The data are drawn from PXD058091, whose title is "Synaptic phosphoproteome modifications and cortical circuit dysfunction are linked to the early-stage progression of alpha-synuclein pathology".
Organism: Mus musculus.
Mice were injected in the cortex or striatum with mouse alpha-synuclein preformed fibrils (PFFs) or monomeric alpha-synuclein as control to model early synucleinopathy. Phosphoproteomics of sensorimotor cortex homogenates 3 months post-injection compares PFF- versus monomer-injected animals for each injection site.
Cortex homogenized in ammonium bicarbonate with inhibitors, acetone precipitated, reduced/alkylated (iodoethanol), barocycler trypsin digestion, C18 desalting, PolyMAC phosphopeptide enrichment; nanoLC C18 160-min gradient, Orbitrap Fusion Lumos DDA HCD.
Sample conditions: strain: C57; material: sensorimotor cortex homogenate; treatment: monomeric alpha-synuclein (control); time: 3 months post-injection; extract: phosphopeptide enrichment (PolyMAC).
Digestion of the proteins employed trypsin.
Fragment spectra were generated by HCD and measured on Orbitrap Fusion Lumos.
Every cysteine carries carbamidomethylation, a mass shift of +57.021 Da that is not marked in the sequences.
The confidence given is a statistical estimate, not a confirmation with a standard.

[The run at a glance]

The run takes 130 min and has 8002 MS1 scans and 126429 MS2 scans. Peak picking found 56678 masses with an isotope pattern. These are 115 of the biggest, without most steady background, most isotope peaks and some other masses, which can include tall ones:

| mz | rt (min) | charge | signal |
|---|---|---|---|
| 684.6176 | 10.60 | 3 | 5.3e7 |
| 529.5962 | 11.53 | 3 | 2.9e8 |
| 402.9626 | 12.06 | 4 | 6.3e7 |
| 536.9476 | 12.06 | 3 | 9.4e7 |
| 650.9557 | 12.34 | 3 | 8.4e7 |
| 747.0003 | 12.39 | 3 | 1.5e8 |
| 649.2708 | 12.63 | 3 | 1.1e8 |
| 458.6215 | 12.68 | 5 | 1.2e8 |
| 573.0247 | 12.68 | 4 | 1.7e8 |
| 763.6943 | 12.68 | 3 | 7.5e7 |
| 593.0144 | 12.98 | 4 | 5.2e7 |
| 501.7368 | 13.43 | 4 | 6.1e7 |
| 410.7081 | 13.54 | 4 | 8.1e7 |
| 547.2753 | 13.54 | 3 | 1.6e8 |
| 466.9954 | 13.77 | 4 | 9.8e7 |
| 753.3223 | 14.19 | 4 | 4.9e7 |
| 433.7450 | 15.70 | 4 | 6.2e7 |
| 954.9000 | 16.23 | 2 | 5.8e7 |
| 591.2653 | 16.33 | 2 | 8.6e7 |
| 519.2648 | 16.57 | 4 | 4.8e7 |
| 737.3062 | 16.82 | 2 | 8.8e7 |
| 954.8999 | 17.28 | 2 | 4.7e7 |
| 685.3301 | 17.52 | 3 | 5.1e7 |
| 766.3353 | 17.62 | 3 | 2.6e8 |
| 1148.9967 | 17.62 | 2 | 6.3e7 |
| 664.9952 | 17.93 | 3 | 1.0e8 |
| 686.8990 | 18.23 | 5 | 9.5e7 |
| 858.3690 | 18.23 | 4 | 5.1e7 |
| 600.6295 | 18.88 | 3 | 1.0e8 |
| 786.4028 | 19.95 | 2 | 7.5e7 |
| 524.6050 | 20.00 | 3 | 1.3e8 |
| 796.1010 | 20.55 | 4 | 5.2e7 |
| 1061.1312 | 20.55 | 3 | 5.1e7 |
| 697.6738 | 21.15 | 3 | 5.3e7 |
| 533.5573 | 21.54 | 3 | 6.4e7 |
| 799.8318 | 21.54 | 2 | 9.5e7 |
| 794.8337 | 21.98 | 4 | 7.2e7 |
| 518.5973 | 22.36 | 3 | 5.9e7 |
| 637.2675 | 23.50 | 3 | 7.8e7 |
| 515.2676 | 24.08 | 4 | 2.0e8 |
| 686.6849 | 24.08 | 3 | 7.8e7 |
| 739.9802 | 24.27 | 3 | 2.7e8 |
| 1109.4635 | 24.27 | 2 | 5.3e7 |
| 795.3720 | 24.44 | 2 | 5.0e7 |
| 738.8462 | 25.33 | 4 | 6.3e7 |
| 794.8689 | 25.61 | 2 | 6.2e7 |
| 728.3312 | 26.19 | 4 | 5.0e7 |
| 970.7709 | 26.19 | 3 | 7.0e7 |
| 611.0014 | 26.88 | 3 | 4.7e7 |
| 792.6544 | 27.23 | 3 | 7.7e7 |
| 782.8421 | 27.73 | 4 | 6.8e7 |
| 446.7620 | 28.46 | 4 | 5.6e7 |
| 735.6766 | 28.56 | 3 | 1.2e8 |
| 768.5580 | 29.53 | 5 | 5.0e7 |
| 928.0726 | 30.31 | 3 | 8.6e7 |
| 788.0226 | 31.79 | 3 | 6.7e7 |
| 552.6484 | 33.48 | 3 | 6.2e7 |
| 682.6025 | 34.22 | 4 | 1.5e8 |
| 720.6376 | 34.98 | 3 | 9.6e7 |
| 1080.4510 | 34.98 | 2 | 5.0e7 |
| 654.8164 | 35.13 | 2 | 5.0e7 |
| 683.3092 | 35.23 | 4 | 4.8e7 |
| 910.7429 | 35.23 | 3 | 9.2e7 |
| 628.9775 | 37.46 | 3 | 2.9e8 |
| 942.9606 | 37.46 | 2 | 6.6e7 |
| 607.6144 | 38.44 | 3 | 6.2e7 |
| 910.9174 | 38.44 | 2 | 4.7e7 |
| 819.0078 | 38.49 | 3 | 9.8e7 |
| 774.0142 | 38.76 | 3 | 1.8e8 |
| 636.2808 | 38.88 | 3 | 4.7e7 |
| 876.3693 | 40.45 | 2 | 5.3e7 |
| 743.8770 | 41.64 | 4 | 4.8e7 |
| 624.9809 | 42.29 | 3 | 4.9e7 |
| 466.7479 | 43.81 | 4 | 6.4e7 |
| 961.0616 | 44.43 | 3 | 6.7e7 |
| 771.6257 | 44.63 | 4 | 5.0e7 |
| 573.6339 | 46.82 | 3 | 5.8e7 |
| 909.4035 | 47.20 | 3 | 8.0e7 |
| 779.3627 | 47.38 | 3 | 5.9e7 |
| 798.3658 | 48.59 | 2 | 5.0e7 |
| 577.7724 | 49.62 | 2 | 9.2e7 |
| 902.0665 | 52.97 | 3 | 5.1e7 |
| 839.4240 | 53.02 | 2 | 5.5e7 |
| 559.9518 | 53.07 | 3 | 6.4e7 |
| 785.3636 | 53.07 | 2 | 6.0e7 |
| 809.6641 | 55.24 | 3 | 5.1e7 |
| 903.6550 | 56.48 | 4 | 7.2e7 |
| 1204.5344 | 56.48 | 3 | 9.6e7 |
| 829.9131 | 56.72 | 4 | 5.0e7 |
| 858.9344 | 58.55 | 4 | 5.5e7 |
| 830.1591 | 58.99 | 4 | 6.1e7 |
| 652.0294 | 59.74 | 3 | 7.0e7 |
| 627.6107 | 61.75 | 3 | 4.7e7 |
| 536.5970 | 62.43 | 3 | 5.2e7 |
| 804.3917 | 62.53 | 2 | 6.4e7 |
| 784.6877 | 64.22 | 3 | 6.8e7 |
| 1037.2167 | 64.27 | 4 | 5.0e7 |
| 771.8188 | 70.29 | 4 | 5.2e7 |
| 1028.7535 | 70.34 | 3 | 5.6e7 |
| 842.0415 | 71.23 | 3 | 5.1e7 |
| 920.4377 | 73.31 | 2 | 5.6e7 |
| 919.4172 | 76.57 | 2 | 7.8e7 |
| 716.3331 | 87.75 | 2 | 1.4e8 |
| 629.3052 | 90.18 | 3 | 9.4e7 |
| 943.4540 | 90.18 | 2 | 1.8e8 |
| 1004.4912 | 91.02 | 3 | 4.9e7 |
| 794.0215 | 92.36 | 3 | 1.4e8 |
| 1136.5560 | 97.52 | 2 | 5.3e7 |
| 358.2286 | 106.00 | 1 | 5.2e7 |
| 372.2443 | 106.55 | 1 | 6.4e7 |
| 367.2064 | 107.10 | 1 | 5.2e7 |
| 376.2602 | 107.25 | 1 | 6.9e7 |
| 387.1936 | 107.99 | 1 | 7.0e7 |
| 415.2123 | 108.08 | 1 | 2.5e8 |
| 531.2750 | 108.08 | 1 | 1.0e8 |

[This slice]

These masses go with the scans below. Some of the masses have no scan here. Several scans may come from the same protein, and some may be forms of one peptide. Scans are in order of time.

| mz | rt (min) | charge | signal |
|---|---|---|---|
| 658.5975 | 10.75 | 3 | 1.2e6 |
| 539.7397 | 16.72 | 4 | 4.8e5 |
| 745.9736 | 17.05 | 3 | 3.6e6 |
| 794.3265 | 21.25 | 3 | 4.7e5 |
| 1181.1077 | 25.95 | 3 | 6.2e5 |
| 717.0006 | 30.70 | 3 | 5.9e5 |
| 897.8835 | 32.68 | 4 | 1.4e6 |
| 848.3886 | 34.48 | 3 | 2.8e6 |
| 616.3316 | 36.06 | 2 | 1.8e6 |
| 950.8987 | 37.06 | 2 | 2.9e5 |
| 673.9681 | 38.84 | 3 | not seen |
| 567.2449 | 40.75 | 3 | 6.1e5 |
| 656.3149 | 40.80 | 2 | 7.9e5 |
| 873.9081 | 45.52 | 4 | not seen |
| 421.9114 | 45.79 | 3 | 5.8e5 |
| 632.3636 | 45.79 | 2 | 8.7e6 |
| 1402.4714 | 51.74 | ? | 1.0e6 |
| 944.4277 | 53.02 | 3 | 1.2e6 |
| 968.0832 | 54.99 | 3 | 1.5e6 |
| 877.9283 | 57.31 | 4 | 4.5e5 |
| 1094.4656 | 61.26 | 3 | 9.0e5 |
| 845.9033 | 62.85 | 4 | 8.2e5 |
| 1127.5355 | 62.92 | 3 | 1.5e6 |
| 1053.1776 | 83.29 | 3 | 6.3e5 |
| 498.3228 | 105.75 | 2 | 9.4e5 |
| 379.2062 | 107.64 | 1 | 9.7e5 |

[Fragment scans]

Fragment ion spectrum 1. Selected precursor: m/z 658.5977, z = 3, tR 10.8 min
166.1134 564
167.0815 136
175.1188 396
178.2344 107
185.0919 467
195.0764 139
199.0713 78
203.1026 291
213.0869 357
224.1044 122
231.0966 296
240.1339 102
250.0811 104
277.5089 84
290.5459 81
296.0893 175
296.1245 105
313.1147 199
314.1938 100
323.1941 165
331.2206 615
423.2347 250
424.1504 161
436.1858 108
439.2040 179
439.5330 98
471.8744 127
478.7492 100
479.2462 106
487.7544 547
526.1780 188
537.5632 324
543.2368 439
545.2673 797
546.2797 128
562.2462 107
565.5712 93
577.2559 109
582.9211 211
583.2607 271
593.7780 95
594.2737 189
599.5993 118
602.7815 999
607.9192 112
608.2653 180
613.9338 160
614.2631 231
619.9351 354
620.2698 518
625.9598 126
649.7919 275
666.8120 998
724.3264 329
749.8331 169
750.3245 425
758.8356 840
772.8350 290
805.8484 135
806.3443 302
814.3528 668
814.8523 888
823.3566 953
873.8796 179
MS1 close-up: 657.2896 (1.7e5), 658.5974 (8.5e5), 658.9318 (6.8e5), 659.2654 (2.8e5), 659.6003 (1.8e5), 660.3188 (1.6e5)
Peptide call: ETES[+79.9663]DQDDEAEKADRR, very strong, 99%
Assignments:
mz,ion
166.1134,y2^2
175.1188,y1
203.1026,a2
213.0869,b2-H2O
231.0966,b2
314.1938,y2-NH3
323.1941,y5^2
331.2206,y2
423.2347,y7^2
478.7492,y8-H2O^2
479.2462,y8-NH3^2
487.7544,y8^2
545.2673,y9^2
593.7780,y10-H2O^2
594.2737,y10-NH3^2
602.7815,y10^2
666.8120,y11^2
724.3264,y12^2
758.8356,y13-H3PO4^2
823.3566,y14-H3PO4^2
873.8796,y15-H3PO4^2

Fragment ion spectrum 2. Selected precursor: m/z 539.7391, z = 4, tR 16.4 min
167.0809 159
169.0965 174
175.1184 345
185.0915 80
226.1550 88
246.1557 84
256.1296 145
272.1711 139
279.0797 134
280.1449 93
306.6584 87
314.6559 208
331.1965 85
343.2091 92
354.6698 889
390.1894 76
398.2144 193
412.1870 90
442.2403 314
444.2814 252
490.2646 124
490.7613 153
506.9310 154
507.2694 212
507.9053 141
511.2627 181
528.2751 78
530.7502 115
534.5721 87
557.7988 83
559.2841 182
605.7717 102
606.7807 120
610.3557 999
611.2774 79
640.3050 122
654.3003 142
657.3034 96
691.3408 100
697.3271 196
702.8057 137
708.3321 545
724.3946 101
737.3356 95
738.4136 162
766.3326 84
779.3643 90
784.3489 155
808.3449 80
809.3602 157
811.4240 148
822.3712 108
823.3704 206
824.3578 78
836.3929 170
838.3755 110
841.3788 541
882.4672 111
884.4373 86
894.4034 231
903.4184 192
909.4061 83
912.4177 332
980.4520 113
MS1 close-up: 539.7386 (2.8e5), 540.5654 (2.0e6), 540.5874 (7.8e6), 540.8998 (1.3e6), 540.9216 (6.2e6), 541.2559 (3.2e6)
Peptide call: VAAAAGSGPS[+79.9663]PPCSPGHDRER, strong, 90%
Assignments:
mz,ion
175.1184,y1
528.2751,b7
605.7717,y10^2
654.3003,y11^2
737.3356,y13-H3PO4^2
809.3602,y15-H3PO4^2

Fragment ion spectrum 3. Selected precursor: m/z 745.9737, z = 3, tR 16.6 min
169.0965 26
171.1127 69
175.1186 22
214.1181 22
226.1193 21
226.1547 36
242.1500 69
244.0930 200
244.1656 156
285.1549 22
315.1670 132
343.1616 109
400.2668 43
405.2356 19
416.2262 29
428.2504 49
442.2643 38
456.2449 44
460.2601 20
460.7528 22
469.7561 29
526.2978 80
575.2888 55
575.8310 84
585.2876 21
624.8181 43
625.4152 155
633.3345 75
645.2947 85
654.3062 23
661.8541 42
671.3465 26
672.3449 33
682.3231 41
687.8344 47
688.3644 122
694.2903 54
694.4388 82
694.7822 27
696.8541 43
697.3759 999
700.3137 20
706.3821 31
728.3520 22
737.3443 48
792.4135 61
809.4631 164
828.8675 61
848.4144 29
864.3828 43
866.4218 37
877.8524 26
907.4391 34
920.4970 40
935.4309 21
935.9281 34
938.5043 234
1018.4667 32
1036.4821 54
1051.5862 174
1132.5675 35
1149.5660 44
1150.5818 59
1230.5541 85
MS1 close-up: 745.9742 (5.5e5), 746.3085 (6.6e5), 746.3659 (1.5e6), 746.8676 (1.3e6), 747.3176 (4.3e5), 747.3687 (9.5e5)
Peptide call: VAAAAGS[+79.9663]GPSPPCS[+79.9663]PGHDRER, weak, 55% or VAAAAGSGPS[+79.9663]PPCS[+79.9663]PGHDRER, very weak, 30%
The peaks do not settle the modification site.
Assignments for the leading candidate:
mz,ion
171.1127,b2
175.1186,y1
242.1500,b3
460.2601,y3
575.2888,y4
645.2947,y11-H3PO4^2
866.4218,y7
877.8524,y16-H3PO4^2

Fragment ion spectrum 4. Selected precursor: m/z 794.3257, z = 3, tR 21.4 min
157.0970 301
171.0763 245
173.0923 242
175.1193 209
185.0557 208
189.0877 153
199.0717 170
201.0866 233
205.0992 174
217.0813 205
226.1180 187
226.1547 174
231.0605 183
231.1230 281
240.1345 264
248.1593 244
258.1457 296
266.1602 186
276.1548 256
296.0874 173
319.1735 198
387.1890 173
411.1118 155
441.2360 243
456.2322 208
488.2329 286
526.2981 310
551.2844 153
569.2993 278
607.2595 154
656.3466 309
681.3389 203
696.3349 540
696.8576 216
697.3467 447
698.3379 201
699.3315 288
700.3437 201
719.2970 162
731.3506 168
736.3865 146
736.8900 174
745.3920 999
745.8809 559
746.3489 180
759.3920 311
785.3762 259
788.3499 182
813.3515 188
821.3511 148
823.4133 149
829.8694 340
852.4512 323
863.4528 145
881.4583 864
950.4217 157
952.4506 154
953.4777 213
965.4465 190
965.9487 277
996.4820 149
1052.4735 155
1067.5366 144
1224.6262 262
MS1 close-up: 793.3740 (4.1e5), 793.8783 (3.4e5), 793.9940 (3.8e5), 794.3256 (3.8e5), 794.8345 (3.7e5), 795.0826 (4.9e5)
Peptide call: AESES[+79.9663]DGQAEETADPQSLHSGR, weak, 45% or AES[+79.9663]ESDGQAEETADPQSLHSGR, very weak, 25% or AESESDGQAEET[+79.9663]ADPQSLHSGR, very weak, 20%
The peaks do not settle the modification site.
Assignments for the leading candidate:
mz,ion
173.0923,a2
175.1193,y1
201.0866,b2
276.1548,y5-H2O^2
319.1735,y3
441.2360,y8^2
456.2322,y4
656.3466,y6
863.4528,y8-H2O
881.4583,y8
996.4820,y9
1067.5366,y10

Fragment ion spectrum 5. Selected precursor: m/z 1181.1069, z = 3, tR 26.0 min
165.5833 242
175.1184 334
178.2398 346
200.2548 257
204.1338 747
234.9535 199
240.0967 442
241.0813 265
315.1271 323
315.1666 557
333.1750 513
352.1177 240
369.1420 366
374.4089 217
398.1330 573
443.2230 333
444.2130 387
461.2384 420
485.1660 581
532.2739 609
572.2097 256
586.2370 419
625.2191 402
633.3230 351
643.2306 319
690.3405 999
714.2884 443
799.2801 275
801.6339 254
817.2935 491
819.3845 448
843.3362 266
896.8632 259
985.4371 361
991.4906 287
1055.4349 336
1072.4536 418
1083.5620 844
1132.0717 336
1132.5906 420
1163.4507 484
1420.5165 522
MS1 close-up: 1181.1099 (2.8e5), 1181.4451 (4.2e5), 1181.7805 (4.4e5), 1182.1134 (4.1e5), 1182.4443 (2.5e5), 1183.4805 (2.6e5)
Peptide call: EGGGDSSASSPTEEEQEQGEMSACS[+79.9663]DEGTAQEGK, strong, 85%
Assignments:
mz,ion
204.1338,y2
315.1271,EQG internal
315.1666,y3-H2O
333.1750,y3
398.1330,b5-H2O
443.2230,y4-H2O
444.2130,y4-NH3
461.2384,y4
485.1660,b6-H2O
532.2739,y5
586.2370,PTEEE internal
633.3230,y6
643.2306,b8-H2O
690.3405,y7
714.2884,PTEEEQ internal
817.2935,b10-H2O
819.3845,y8
1163.4507,y11-H3PO4
1420.5165,b15

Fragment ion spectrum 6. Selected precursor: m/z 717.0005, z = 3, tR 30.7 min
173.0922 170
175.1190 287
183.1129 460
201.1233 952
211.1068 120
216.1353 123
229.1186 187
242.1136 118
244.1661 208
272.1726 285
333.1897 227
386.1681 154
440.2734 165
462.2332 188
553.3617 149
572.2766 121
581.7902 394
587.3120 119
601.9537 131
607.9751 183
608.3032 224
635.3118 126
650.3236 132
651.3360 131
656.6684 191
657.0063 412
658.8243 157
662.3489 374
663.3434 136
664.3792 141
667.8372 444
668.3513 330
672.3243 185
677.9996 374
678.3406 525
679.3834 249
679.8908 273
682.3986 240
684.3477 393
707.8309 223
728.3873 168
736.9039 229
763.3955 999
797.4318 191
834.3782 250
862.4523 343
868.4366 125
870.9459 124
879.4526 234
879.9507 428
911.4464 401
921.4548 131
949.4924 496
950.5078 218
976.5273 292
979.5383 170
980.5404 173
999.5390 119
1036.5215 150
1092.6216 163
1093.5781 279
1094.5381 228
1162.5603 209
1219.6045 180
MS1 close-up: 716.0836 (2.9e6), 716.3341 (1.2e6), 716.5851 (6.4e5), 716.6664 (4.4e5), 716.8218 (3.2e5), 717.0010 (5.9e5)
Peptide call: EVSM[+15.9949]DDHKLS[+79.9663]LDELHRK at M+1, very strong, 99%
Assignments:
mz,ion
201.1233,a2
211.1068,b2-H2O
229.1186,b2
333.1897,y5-NH3^2
440.2734,y3
553.3617,y4
651.3360,y10-NH3^2
664.3792,y5-H2O
679.3834,y11-H3PO4^2
679.8908,y11-H3PO4^2 M+1
682.3986,y5
728.3873,y11^2
736.9039,y12-H3PO4^2
797.4318,y6
911.4464,y15-H3PO4^2
979.5383,y8-H3PO4
980.5404,y8-H3PO4 M+1
1092.6216,y9-H3PO4

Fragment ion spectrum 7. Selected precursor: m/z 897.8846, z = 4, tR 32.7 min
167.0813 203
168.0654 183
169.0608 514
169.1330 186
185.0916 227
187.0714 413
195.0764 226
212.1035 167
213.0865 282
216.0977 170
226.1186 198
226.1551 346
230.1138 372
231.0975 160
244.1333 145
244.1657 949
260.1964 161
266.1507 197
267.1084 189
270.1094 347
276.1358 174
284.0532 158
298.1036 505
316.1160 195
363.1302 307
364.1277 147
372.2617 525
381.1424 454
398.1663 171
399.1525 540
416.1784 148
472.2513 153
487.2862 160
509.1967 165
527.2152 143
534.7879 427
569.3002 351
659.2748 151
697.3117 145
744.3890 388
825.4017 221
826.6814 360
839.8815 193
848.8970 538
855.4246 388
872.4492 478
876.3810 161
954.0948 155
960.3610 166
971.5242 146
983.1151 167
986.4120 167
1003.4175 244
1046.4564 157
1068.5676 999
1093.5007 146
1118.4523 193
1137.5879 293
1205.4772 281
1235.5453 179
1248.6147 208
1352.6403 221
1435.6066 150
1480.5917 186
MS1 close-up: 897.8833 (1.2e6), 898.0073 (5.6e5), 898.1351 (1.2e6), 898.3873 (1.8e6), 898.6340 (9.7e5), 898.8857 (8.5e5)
Peptide call: EGETQSGTFEHESQSDFQNSQS[+79.9663]PVQEQDKPK, strong, 85%
Assignments:
mz,ion
169.0608,b2-H2O
187.0714,b2
212.1035,TQ-H2O internal
213.0865,ET-H2O internal
216.0977,QS internal
226.1551,y2-H2O
230.1138,TQ internal
231.0975,ET internal
244.1657,y2
267.1084,EH internal
276.1358,FQ internal
298.1036,b3-H2O
316.1160,b3
364.1277,S[+79.9663]PV internal
372.2617,y3
399.1525,b4-H2O
416.1784,GETQ internal
487.2862,y4
527.2152,b5-H2O
534.7879,y9^2
569.3002,y10-H3PO4^2
697.3117,PVQEQD internal
744.3890,y6
855.4246,y7-NH3
872.4492,y7
971.5242,y8
986.4120,y25^3
1068.5676,y9
1137.5879,y10-H3PO4

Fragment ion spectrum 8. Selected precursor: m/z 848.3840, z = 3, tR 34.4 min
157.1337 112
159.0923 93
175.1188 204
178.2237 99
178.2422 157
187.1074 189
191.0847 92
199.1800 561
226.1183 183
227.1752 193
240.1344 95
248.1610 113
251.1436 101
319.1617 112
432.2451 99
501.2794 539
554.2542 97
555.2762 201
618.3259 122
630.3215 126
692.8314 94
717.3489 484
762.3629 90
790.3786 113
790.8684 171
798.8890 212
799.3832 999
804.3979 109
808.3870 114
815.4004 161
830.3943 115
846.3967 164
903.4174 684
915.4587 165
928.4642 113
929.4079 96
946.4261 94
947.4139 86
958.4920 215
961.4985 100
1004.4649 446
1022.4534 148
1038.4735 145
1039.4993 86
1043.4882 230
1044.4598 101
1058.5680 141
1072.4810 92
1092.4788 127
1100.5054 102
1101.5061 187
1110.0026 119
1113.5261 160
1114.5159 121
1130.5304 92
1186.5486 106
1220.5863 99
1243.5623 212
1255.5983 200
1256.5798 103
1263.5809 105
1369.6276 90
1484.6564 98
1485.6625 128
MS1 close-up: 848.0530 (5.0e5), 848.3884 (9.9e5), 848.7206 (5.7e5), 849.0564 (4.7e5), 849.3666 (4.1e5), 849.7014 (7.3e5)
Peptide call: IISANGCKVDNS[+79.9663]SLTGESEPQTR, very weak, 35% or IISANGCKVDNSS[+79.9663]LTGESEPQTR, very weak, 30% or IIS[+79.9663]ANGCKVDNSSLTGESEPQTR, very weak, 20%
The peaks do not settle the modification site.
Assignments for the leading candidate:
mz,ion
175.1188,y1
199.1800,a2
227.1752,b2
251.1436,y4^2
501.2794,y4
630.3215,y5
717.3489,y6
846.3967,y7
903.4174,y8
1004.4649,y9
1110.0026,y21-H3PO4^2

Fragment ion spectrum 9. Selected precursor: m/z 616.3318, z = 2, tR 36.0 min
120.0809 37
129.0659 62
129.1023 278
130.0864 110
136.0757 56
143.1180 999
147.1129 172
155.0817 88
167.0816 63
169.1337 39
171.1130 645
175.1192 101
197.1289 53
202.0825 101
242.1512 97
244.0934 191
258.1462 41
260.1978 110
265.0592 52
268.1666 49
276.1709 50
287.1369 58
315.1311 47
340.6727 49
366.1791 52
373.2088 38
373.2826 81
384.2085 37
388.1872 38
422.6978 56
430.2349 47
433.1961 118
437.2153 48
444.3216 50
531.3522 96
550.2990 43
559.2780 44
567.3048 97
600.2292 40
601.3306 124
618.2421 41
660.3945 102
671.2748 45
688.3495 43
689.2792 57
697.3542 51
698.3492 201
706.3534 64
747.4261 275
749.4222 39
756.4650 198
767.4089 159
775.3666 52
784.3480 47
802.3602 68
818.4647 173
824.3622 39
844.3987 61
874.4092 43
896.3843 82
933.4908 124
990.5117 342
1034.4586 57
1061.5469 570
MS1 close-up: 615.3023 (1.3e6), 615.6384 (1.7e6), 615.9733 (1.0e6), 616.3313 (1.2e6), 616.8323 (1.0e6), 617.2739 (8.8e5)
Peptide call: AVAGDASESALLK, very strong, 99%
Assignments:
mz,ion
129.0659,AG internal
129.1023,y1-H2O
130.0864,y1-NH3
143.1180,a2
147.1129,y1
171.1130,b2
242.1512,b3
244.0934,AGD internal
260.1978,y2
315.1311,AGDA internal
373.2826,y3
444.3216,y4
531.3522,y5
660.3945,y6
747.4261,y7
818.4647,y8
933.4908,y9
990.5117,y10
1061.5469,y11

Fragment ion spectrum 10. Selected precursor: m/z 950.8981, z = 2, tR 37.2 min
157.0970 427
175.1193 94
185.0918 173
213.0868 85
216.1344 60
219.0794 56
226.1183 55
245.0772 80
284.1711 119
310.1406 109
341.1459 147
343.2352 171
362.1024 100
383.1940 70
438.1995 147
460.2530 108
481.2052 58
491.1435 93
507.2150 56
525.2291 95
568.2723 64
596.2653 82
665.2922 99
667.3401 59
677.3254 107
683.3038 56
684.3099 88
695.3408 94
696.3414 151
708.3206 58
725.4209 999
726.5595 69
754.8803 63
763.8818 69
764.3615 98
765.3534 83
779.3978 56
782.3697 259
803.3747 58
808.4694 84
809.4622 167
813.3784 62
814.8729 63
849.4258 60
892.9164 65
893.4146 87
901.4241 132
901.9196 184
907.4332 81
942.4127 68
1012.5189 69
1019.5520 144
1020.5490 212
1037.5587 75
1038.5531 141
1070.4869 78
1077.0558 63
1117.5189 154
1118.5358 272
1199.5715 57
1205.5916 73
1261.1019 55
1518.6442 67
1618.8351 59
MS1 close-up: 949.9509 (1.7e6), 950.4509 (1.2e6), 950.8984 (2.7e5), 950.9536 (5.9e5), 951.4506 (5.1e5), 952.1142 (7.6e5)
Peptide call: DMDELKKEVS[+79.9663]MDDHK at M+1, moderate, 80%
Assignments:
mz,ion
219.0794,a2
284.1711,y2
362.1024,b3
491.1435,b4
901.4241,parent-H3PO4^2
901.9196,parent-H3PO4^2 M+1
942.4127,y8-H3PO4
1070.4869,y9-H3PO4
1518.6442,b13-H3PO4

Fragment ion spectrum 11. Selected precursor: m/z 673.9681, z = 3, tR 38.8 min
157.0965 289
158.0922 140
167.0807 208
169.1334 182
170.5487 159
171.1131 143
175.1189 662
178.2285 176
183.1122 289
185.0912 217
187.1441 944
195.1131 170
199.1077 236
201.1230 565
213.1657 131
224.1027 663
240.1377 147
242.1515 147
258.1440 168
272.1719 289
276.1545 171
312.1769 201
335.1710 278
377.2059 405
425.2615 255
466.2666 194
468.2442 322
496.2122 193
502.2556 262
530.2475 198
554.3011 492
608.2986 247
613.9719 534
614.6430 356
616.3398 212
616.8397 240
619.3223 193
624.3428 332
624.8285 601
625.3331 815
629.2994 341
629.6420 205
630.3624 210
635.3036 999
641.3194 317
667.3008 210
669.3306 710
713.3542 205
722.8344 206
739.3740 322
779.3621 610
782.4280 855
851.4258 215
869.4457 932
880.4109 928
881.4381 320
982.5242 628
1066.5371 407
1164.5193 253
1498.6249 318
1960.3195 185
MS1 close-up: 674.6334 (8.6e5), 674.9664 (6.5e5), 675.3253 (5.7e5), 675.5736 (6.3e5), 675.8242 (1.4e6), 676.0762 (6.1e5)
Peptide call: EVS[+79.9663]M[+15.9949]DDHKLSLDELHR, very strong, 99%
Assignments:
mz,ion
158.0922,y1-NH3
175.1189,y1
201.1230,a2
312.1769,y2
335.1710,y5^2
425.2615,y3
496.2122,DDHK internal
554.3011,y4
624.3428,y10^2
669.3306,y5
739.3740,y12^2
851.4258,y7-H2O
869.4457,y7
982.5242,y8

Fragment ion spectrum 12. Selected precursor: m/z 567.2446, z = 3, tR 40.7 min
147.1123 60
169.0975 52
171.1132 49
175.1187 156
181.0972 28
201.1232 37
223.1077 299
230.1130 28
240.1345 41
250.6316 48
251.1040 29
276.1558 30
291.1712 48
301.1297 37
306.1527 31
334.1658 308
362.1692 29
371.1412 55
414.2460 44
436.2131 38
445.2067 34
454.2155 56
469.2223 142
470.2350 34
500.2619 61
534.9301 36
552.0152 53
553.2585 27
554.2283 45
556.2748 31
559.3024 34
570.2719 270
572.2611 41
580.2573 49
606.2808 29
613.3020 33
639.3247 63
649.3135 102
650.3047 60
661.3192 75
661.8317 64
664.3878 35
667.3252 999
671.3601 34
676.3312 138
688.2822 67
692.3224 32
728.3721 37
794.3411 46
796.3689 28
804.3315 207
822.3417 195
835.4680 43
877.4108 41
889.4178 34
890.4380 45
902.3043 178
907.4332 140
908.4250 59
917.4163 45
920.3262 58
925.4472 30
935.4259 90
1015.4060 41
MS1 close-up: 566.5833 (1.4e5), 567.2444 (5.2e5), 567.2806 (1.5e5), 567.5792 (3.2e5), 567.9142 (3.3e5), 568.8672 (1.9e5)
Peptide call: SYSSRN[+0.9840]GS[+79.9663]IPTYMR, weak, 60%
Assignments:
mz,ion
175.1187,y1
223.1077,a2
251.1040,b2
334.1658,y5^2
362.1692,PTY internal
469.2223,y3
570.2719,y4
649.3135,y5-H2O
650.3047,y5-NH3
667.3252,y5
676.3312,y12-H3PO4^2
822.3417,b8-H3PO4
902.3043,b8-H2O
920.3262,b8
935.4259,b9-H3PO4
1015.4060,b9-H2O

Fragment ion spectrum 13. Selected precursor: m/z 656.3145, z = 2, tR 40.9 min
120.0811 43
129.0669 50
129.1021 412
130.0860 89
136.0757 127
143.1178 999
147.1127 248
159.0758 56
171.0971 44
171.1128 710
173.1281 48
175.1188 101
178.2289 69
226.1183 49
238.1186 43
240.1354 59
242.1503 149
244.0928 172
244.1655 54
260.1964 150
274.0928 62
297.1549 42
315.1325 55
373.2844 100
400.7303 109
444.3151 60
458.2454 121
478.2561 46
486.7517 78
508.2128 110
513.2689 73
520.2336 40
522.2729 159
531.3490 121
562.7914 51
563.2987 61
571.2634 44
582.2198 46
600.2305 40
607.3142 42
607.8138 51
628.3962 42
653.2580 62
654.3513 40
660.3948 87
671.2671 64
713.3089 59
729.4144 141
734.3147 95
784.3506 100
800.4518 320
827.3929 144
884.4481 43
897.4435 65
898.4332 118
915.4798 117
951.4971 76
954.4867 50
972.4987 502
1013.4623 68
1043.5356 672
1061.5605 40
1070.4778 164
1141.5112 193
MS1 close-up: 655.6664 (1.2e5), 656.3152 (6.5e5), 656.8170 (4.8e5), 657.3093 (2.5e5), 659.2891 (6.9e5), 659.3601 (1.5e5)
Compared with scan 9, this peptide measures about 79.97 Da heavier. The peaks in common include scan 9's b2, b3, y1, y2, y3, y4, y5 and y6. Moved by the same mass: scan 9's y7 to 827.3929, y8 to 898.4332, y9 to 1013.4623, y10 to 1070.4778, y11 to 1141.5112.
Peptide call: AVAGDAS[+79.9663]ESALLK, very strong, 99%
Assignments:
mz,ion
129.0669,AG internal
129.1021,y1-H2O
130.0860,y1-NH3
143.1178,a2
147.1127,y1
159.0758,SA internal
171.1128,b2
242.1503,b3
244.0928,AGD internal
260.1964,y2
315.1325,AGDA internal
373.2844,y3
400.7303,y8-H3PO4^2
444.3151,y4
458.2454,y9-H3PO4^2
486.7517,y10-H3PO4^2
522.2729,y11-H3PO4^2
531.3490,y5
571.2634,y11^2
607.3142,parent-H3PO4^2
607.8138,parent-H3PO4^2 M+1
660.3948,y6
729.4144,y7-H3PO4
800.4518,y8-H3PO4
827.3929,y7
898.4332,y8
915.4798,y9-H3PO4
972.4987,y10-H3PO4
1013.4623,y9
1043.5356,y11-H3PO4
1070.4778,y10
1141.5112,y11

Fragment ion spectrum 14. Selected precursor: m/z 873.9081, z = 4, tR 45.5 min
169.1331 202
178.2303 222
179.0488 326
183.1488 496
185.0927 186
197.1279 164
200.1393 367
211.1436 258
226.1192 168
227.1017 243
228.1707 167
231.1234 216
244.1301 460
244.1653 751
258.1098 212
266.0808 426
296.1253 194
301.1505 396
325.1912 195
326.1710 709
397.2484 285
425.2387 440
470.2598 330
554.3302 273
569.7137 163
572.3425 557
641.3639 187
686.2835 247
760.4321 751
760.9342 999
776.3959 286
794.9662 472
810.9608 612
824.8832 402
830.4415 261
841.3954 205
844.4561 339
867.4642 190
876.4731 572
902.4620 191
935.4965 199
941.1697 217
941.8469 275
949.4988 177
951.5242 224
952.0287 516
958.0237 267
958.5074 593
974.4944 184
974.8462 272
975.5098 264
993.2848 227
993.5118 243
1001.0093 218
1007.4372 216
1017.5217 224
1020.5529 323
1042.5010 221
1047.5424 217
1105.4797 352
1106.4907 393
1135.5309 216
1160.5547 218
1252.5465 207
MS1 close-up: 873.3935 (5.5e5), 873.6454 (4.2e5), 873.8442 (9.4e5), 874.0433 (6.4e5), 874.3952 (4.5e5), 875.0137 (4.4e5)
Peptide call: LPPGEQGES[+79.9663]EEDTEYMTPTSRPVGVQKPEPK, very weak, 25% or LPPGEQGESEEDTEY[+79.9663]MTPTSRPVGVQKPEPK, very weak, 20% or LPPGEQGESEEDT[+79.9663]EYMTPTSRPVGVQKPEPK, very weak, 10%
The peaks do not settle the modification site.
Assignments for the leading candidate:
mz,ion
183.1488,a2
211.1436,b2
244.1653,y2
470.2598,y4
760.4321,y14^2
760.9342,y14^2 M+1
810.9608,y15^2
867.4642,y16-H2O^2
876.4731,y16^2
949.4988,y17-NH3^2

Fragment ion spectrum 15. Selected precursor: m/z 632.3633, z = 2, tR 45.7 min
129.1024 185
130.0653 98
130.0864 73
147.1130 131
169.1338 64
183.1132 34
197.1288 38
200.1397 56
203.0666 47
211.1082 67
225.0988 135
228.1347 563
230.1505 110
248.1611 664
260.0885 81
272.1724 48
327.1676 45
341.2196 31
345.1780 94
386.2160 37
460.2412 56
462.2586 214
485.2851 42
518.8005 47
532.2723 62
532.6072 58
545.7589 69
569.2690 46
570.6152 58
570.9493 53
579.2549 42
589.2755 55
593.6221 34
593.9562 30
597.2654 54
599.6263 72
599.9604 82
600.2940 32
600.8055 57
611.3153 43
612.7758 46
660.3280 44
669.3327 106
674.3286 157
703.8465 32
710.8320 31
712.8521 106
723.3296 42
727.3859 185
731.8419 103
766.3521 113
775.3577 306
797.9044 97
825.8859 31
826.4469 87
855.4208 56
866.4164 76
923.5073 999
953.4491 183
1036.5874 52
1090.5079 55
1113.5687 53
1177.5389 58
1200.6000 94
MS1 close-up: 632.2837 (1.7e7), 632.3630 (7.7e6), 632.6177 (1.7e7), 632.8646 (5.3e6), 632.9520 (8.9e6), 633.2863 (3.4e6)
Peptide call: LNIPVNQVNPR, very strong, 99%
Assignments:
mz,ion
200.1397,a2
211.1082,b2-NH3
228.1347,b2
272.1724,y2
341.2196,b3
386.2160,y3
462.2586,y8^2
485.2851,y4
518.8005,y9^2
727.3859,y6
923.5073,y8
1036.5874,y9

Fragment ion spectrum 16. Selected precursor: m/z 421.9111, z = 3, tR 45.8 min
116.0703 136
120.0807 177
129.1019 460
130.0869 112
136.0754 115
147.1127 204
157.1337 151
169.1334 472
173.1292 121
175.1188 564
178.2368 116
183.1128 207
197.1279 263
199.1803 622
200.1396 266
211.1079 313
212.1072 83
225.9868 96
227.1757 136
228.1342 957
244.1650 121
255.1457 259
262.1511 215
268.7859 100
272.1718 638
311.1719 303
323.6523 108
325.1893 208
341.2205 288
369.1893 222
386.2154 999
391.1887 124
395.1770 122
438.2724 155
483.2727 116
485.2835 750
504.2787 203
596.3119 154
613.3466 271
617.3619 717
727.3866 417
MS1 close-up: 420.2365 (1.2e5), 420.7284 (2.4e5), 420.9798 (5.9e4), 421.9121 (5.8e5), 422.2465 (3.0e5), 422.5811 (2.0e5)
The same neutral mass as scan 15, in a different charge state and at about the same time. The peaks in common include scan 15's b2, b3, y2, y3, y4 and y6.
Peptide call: LNIPVNQVNPR, very strong, 99%
Assignments:
mz,ion
169.1334,PV-CO internal
175.1188,y1
197.1279,PV internal
200.1396,a2
211.1079,b2-NH3
228.1342,b2
255.1457,y2-NH3
272.1718,y2
311.1719,PVN internal
325.1893,NIP internal
341.2205,b3
369.1893,y3-NH3
386.2154,y3
438.2724,b4
485.2835,y4
596.3119,y5-NH3
613.3466,y5
727.3866,y6

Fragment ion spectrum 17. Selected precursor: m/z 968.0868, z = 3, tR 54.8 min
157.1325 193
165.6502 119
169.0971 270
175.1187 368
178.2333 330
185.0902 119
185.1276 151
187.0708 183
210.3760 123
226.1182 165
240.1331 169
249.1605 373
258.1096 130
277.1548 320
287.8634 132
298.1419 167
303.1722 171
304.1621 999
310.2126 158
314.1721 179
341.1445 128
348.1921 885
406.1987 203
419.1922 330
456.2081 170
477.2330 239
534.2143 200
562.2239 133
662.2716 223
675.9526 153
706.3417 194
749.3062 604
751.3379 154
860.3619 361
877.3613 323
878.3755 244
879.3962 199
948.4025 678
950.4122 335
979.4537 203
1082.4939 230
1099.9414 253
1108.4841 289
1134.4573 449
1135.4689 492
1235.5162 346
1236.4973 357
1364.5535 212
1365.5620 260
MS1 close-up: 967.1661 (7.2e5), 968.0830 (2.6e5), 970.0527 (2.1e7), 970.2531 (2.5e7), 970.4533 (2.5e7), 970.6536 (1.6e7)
Peptide call: ALYLEPSDGVS[+79.9663]PTQETGEAQSQDDER, moderate, 70% or ALYLEPS[+79.9663]DGVSPTQETGEAQSQDDER, very weak, 20% or ALYLEPSDGVSPT[+79.9663]QETGEAQSQDDER, very weak, 5%
The peaks do not settle the modification site.
Assignments for the leading candidate:
mz,ion
157.1325,a2
175.1187,y1
185.0902,PS internal
185.1276,b2
187.0708,GE internal
249.1605,LY-CO internal
258.1096,QE internal
277.1548,LY internal
304.1621,y2
348.1921,b3
406.1987,YLE internal
419.1922,y3
456.2081,PTQE internal
534.2143,y4
662.2716,y5
749.3062,y6
877.3613,y7
948.4025,y8
1134.4573,y10
1135.4689,y10 M+1
1235.5162,y11
1364.5535,y12
1365.5620,y12 M+1

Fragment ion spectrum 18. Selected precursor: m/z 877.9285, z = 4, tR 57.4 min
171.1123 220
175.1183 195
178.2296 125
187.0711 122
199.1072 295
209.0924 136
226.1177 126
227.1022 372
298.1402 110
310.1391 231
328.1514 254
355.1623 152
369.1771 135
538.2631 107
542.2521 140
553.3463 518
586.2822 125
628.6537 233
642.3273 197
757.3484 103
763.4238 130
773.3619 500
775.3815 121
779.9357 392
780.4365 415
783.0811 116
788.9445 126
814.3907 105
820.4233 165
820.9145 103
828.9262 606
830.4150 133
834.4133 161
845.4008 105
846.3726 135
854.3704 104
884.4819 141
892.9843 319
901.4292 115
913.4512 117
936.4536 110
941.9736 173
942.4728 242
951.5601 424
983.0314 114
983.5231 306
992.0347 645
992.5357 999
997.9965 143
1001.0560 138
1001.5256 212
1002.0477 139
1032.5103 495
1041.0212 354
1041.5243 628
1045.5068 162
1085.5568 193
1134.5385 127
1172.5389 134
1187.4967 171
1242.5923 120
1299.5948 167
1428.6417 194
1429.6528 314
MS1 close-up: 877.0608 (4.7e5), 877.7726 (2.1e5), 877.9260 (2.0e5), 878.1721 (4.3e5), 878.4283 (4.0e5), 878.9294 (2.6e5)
Peptide call: KEQAGQMPETAAGEPTPEPPRTSS[+79.9663]PTSLPPLAR, moderate, 65% or KEQAGQMPETAAGEPTPEPPRTS[+79.9663]SPTSLPPLAR, very weak, 15% or KEQAGQMPETAAGEPTPEPPRT[+79.9663]SSPTSLPPLAR, very weak, 10%
The peaks do not settle the modification site.
Assignments for the leading candidate:
mz,ion
175.1183,y1
310.1391,PET-H2O internal
328.1514,PET internal
355.1623,AGEP internal
369.1771,b3-NH3
553.3463,y5
586.2822,b11^2
642.3273,b6
773.3619,b7
779.9357,y15-H3PO4^2
780.4365,y15-H3PO4^2 M+1
820.4233,y15-NH3^2
828.9262,y15^2
892.9843,y17-H3PO4^2
941.9736,y17^2
942.4728,y17^2 M+1
951.5601,y9
992.0347,y19-H3PO4^2
992.5357,y19-H3PO4^2 M+1
1032.5103,y19-NH3^2
1041.0212,y19^2
1041.5243,y19^2 M+1
1242.5923,b12
1299.5948,b13
1428.6417,b14
1429.6528,b14 M+1

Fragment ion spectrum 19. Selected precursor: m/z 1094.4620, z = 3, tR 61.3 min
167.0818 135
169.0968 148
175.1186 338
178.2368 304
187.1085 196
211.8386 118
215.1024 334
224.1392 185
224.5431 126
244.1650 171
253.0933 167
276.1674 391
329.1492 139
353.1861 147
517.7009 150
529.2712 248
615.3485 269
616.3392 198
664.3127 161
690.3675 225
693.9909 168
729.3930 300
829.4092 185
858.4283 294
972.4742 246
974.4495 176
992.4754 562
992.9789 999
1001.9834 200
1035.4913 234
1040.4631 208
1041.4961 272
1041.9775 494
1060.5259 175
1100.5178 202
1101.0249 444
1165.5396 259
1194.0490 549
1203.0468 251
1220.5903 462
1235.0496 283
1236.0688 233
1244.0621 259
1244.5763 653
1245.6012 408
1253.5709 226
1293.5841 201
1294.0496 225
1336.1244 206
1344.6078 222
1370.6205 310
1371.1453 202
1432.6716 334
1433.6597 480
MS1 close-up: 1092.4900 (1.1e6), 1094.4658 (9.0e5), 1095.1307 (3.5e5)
Peptide call: VDNSS[+79.9663]LTGESEPQTRS[+79.9663]PDFTNENPLETR at M+1, weak, 45% or VDNS[+79.9663]SLTGESEPQTRS[+79.9663]PDFTNENPLETR at M+1, very weak, 35% or VDNSSLT[+79.9663]GESEPQTRS[+79.9663]PDFTNENPLETR at M+1, very weak, 10%
The peaks do not settle the modification site.
Assignments for the leading candidate:
mz,ion
175.1186,y1
187.1085,a2
215.1024,b2
276.1674,y2
329.1492,b3
615.3485,y5
729.3930,y6
829.4092,y14-H3PO4^2
858.4283,y7
972.4742,y8
992.4754,y17-H3PO4^2
992.9789,y17-H3PO4^2 M+1
1100.5178,y19-H3PO4^2
1101.0249,y19-H3PO4^2 M+1
1220.5903,y10
1244.0621,y22-H3PO4^2
1432.6716,y12

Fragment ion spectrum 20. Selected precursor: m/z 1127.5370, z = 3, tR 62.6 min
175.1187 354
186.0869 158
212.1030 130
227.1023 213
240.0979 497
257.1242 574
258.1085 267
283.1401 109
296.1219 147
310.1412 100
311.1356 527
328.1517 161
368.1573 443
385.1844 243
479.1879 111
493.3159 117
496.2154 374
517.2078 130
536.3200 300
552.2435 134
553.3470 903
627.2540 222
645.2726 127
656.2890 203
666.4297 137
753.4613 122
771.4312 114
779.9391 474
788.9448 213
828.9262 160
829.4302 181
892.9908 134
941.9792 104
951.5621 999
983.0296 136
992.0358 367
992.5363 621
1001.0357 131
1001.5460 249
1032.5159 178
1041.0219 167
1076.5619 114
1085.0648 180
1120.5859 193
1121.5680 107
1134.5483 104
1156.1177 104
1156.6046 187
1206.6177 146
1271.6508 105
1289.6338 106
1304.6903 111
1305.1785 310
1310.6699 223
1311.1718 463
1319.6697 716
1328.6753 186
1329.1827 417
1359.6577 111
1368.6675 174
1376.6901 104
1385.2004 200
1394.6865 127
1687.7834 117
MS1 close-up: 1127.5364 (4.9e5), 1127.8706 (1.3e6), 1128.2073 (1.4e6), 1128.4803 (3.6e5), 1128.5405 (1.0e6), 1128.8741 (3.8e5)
Peptide call: EQAGQMPETAAGEPTPEPPRTSS[+79.9663]PTSLPPLAR, moderate, 70% or EQAGQMPETAAGEPTPEPPRTS[+79.9663]SPTSLPPLAR, very weak, 10% or EQAGQMPETAAGEPTPEPPRT[+79.9663]SSPTSLPPLAR, very weak, 10%
The peaks do not settle the modification site.
Assignments for the leading candidate:
mz,ion
175.1187,y1
186.0869,GQ internal
227.1023,PE internal
240.0979,b2-H2O
257.1242,QAG internal
258.1085,b2
310.1412,PET-H2O internal
311.1356,b3-H2O
328.1517,PET internal
368.1573,b4-H2O
385.1844,QAGQ internal
496.2154,b5-H2O
536.3200,y5-NH3
553.3470,y5
627.2540,b6-H2O
645.2726,b6
666.4297,y6
753.4613,y7
779.9391,y15-H3PO4^2
828.9262,y15^2
829.4302,y15^2 M+1
892.9908,y17-H3PO4^2
941.9792,y17^2
951.5621,y9
992.0358,y19-H3PO4^2
992.5363,y19-H3PO4^2 M+1
1032.5159,y19-NH3^2
1041.0219,y19^2
1085.0648,y21-H3PO4^2
1120.5859,y22-H3PO4^2
1319.6697,y26-H3PO4^2
1359.6577,y26-H2O^2
1368.6675,y26^2
1385.2004,y27-H3PO4^2

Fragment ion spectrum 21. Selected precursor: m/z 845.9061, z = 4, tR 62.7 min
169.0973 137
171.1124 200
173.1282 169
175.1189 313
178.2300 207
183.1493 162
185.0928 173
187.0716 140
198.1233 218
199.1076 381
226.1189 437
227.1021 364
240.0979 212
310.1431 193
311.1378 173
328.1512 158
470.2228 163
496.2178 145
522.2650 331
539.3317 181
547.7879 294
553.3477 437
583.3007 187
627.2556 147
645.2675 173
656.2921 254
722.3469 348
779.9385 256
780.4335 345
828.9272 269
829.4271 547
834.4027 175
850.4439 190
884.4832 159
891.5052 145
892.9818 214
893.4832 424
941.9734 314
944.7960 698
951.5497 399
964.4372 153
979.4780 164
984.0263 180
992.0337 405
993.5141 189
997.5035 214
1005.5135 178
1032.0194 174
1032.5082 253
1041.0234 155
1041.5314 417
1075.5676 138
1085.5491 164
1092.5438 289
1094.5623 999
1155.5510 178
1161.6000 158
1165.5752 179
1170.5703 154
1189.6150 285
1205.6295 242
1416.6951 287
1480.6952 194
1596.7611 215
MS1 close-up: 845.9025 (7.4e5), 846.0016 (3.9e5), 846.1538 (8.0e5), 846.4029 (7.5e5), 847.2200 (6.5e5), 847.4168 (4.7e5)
Peptide call: EQAGQMPETAAGEPTPEPPRTSS[+79.9663]PTSLPPLAR, weak, 40% or EQAGQMPETAAGEPTPEPPRTS[+79.9663]SPTSLPPLAR, very weak, 10% or EQAGQMPETAAGEPTPEPPRT[+79.9663]SSPTSLPPLAR, very weak, 10%
The peaks do not settle the modification site.
Assignments for the leading candidate:
mz,ion
175.1189,y1
240.0979,b2-H2O
311.1378,b3-H2O
328.1512,PET internal
470.2228,PETAA internal
496.2178,b5-H2O
553.3477,y5
627.2556,b6-H2O
645.2675,b6
779.9385,y15-H3PO4^2
780.4335,y15-H3PO4^2 M+1
828.9272,y15^2
892.9818,y17-H3PO4^2
893.4832,y17-H3PO4^2 M+1
941.9734,y17^2
992.0337,y19-H3PO4^2
1032.0194,y19-H2O^2
1032.5082,y19-NH3^2
1041.0234,y19^2

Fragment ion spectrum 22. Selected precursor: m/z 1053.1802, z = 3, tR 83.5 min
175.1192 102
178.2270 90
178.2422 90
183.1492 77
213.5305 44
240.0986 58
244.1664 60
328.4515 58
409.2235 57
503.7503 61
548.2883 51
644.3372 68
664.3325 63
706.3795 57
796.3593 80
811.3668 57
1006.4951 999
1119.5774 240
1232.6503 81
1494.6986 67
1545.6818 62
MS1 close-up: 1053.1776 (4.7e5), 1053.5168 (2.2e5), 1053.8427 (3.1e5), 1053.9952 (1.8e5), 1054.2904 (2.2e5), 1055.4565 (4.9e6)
Peptide call: SKAPGS[+79.9663]PVSSLSADQASSSTLLPLNSGEFSR, very weak, 30% or S[+79.9663]KAPGSPVSSLSADQASSSTLLPLNSGEFSR, very weak, 5%
The peaks do not settle the modification site.
Assignments for the leading candidate:
mz,ion
175.1192,y1
409.2235,y3
503.7503,y9^2
706.3795,b8-H3PO4
796.3593,y7
1006.4951,y9
1119.5774,y10
1232.6503,y11
1545.6818,b16-H2O

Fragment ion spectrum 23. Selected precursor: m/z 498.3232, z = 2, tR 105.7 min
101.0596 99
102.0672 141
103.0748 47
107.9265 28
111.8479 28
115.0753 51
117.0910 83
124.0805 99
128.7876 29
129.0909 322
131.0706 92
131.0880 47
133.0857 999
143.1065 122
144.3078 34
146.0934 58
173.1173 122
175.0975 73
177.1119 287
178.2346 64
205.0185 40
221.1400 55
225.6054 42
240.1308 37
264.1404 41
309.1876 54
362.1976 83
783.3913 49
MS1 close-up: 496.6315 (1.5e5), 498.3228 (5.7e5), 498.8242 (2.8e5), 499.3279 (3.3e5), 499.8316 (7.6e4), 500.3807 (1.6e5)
Peptide call: no reliable match

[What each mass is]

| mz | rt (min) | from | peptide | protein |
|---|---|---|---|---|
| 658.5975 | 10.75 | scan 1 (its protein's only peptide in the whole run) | ETES[+79.9663]DQDDEAEKADRR | Ank3 (rests on one peptide) |
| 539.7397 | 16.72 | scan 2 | VAAAAGSGPS[+79.9663]PPCSPGHDRER | Pi4k2a |
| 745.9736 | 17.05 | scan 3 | VAAAAGS[+79.9663]GPSPPCS[+79.9663]PGHDRER (site uncertain) | Pi4k2a |
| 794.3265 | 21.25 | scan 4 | AESES[+79.9663]DGQAEETADPQSLHSGR (site uncertain) | Eif4g3 |
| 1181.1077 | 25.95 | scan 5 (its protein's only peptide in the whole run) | EGGGDSSASSPTEEEQEQGEMSACS[+79.9663]DEGTAQEGK | Marcksl1 (rests on one peptide) |
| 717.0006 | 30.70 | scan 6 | EVSM[+15.9949]DDHKLS[+79.9663]LDELHRK at M+1 | Atp1a1 |
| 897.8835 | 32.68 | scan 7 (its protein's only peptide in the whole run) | EGETQSGTFEHESQSDFQNSQS[+79.9663]PVQEQDKPK | Rbm6 (rests on one peptide) |
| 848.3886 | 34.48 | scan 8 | IISANGCKVDNS[+79.9663]SLTGESEPQTR (site uncertain) | Atp1a1 |
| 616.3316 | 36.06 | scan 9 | AVAGDASESALLK | Atp1a1 |
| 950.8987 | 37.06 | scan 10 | DMDELKKEVS[+79.9663]MDDHK at M+1 (uncertain) | Atp1a1, if the peptide is right |
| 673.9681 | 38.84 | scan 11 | EVS[+79.9663]M[+15.9949]DDHKLSLDELHR | Atp1a1 |
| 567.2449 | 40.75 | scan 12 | SYSSRN[+0.9840]GS[+79.9663]IPTYMR (uncertain) | Clasp2, if the peptide is right |
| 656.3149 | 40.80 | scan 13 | AVAGDAS[+79.9663]ESALLK | Atp1a1 |
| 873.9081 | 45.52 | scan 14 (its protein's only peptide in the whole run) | LPPGEQGES[+79.9663]EEDTEYMTPTSRPVGVQKPEPK (only a guess) | Cbl, if the peptide is right (rests on one peptide) |
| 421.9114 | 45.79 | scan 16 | LNIPVNQVNPR | Atp1a1 |
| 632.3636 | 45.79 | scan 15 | LNIPVNQVNPR | Atp1a1 |
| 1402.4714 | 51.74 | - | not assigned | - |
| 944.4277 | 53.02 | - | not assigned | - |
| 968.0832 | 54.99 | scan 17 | ALYLEPSDGVS[+79.9663]PTQETGEAQSQDDER (site uncertain) | Sbf1 |
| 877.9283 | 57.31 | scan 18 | KEQAGQMPETAAGEPTPEPPRTSS[+79.9663]PTSLPPLAR (site uncertain) | Eif4g3 |
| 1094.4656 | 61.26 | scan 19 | VDNSS[+79.9663]LTGESEPQTRS[+79.9663]PDFTNENPLETR at M+1 (site uncertain) | Atp1a1 |
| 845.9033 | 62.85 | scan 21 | EQAGQMPETAAGEPTPEPPRTSS[+79.9663]PTSLPPLAR (only a guess) | Eif4g3, if the peptide is right |
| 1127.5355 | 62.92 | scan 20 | EQAGQMPETAAGEPTPEPPRTSS[+79.9663]PTSLPPLAR (site uncertain) | Eif4g3 |
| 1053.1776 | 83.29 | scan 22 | SKAPGS[+79.9663]PVSSLSADQASSSTLLPLNSGEFSR (only a guess) | Aspscr1, if the peptide is right |
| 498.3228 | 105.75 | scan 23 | not assigned | - |
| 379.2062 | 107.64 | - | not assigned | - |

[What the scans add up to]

- Scans 4, 18 and 20: 3 peptides of Eukaryotic translation initiation factor 4 gamma 3 (Eif4g3, Q80XI3). These scans cover residues 244-276 and 468-489 of its 1579 residues. Scan 21 may belong here too.
- Scans 6, 8, 9, 11, 13, 15, 16 and 19: 6 peptides of Sodium/potassium-transporting ATPase subunit alpha-1 (Atp1a1, Q8VDN2). These scans cover residues 38-54, 205-240, 446-458 and 648-658 of its 1023 residues. Scan 10 may belong here too.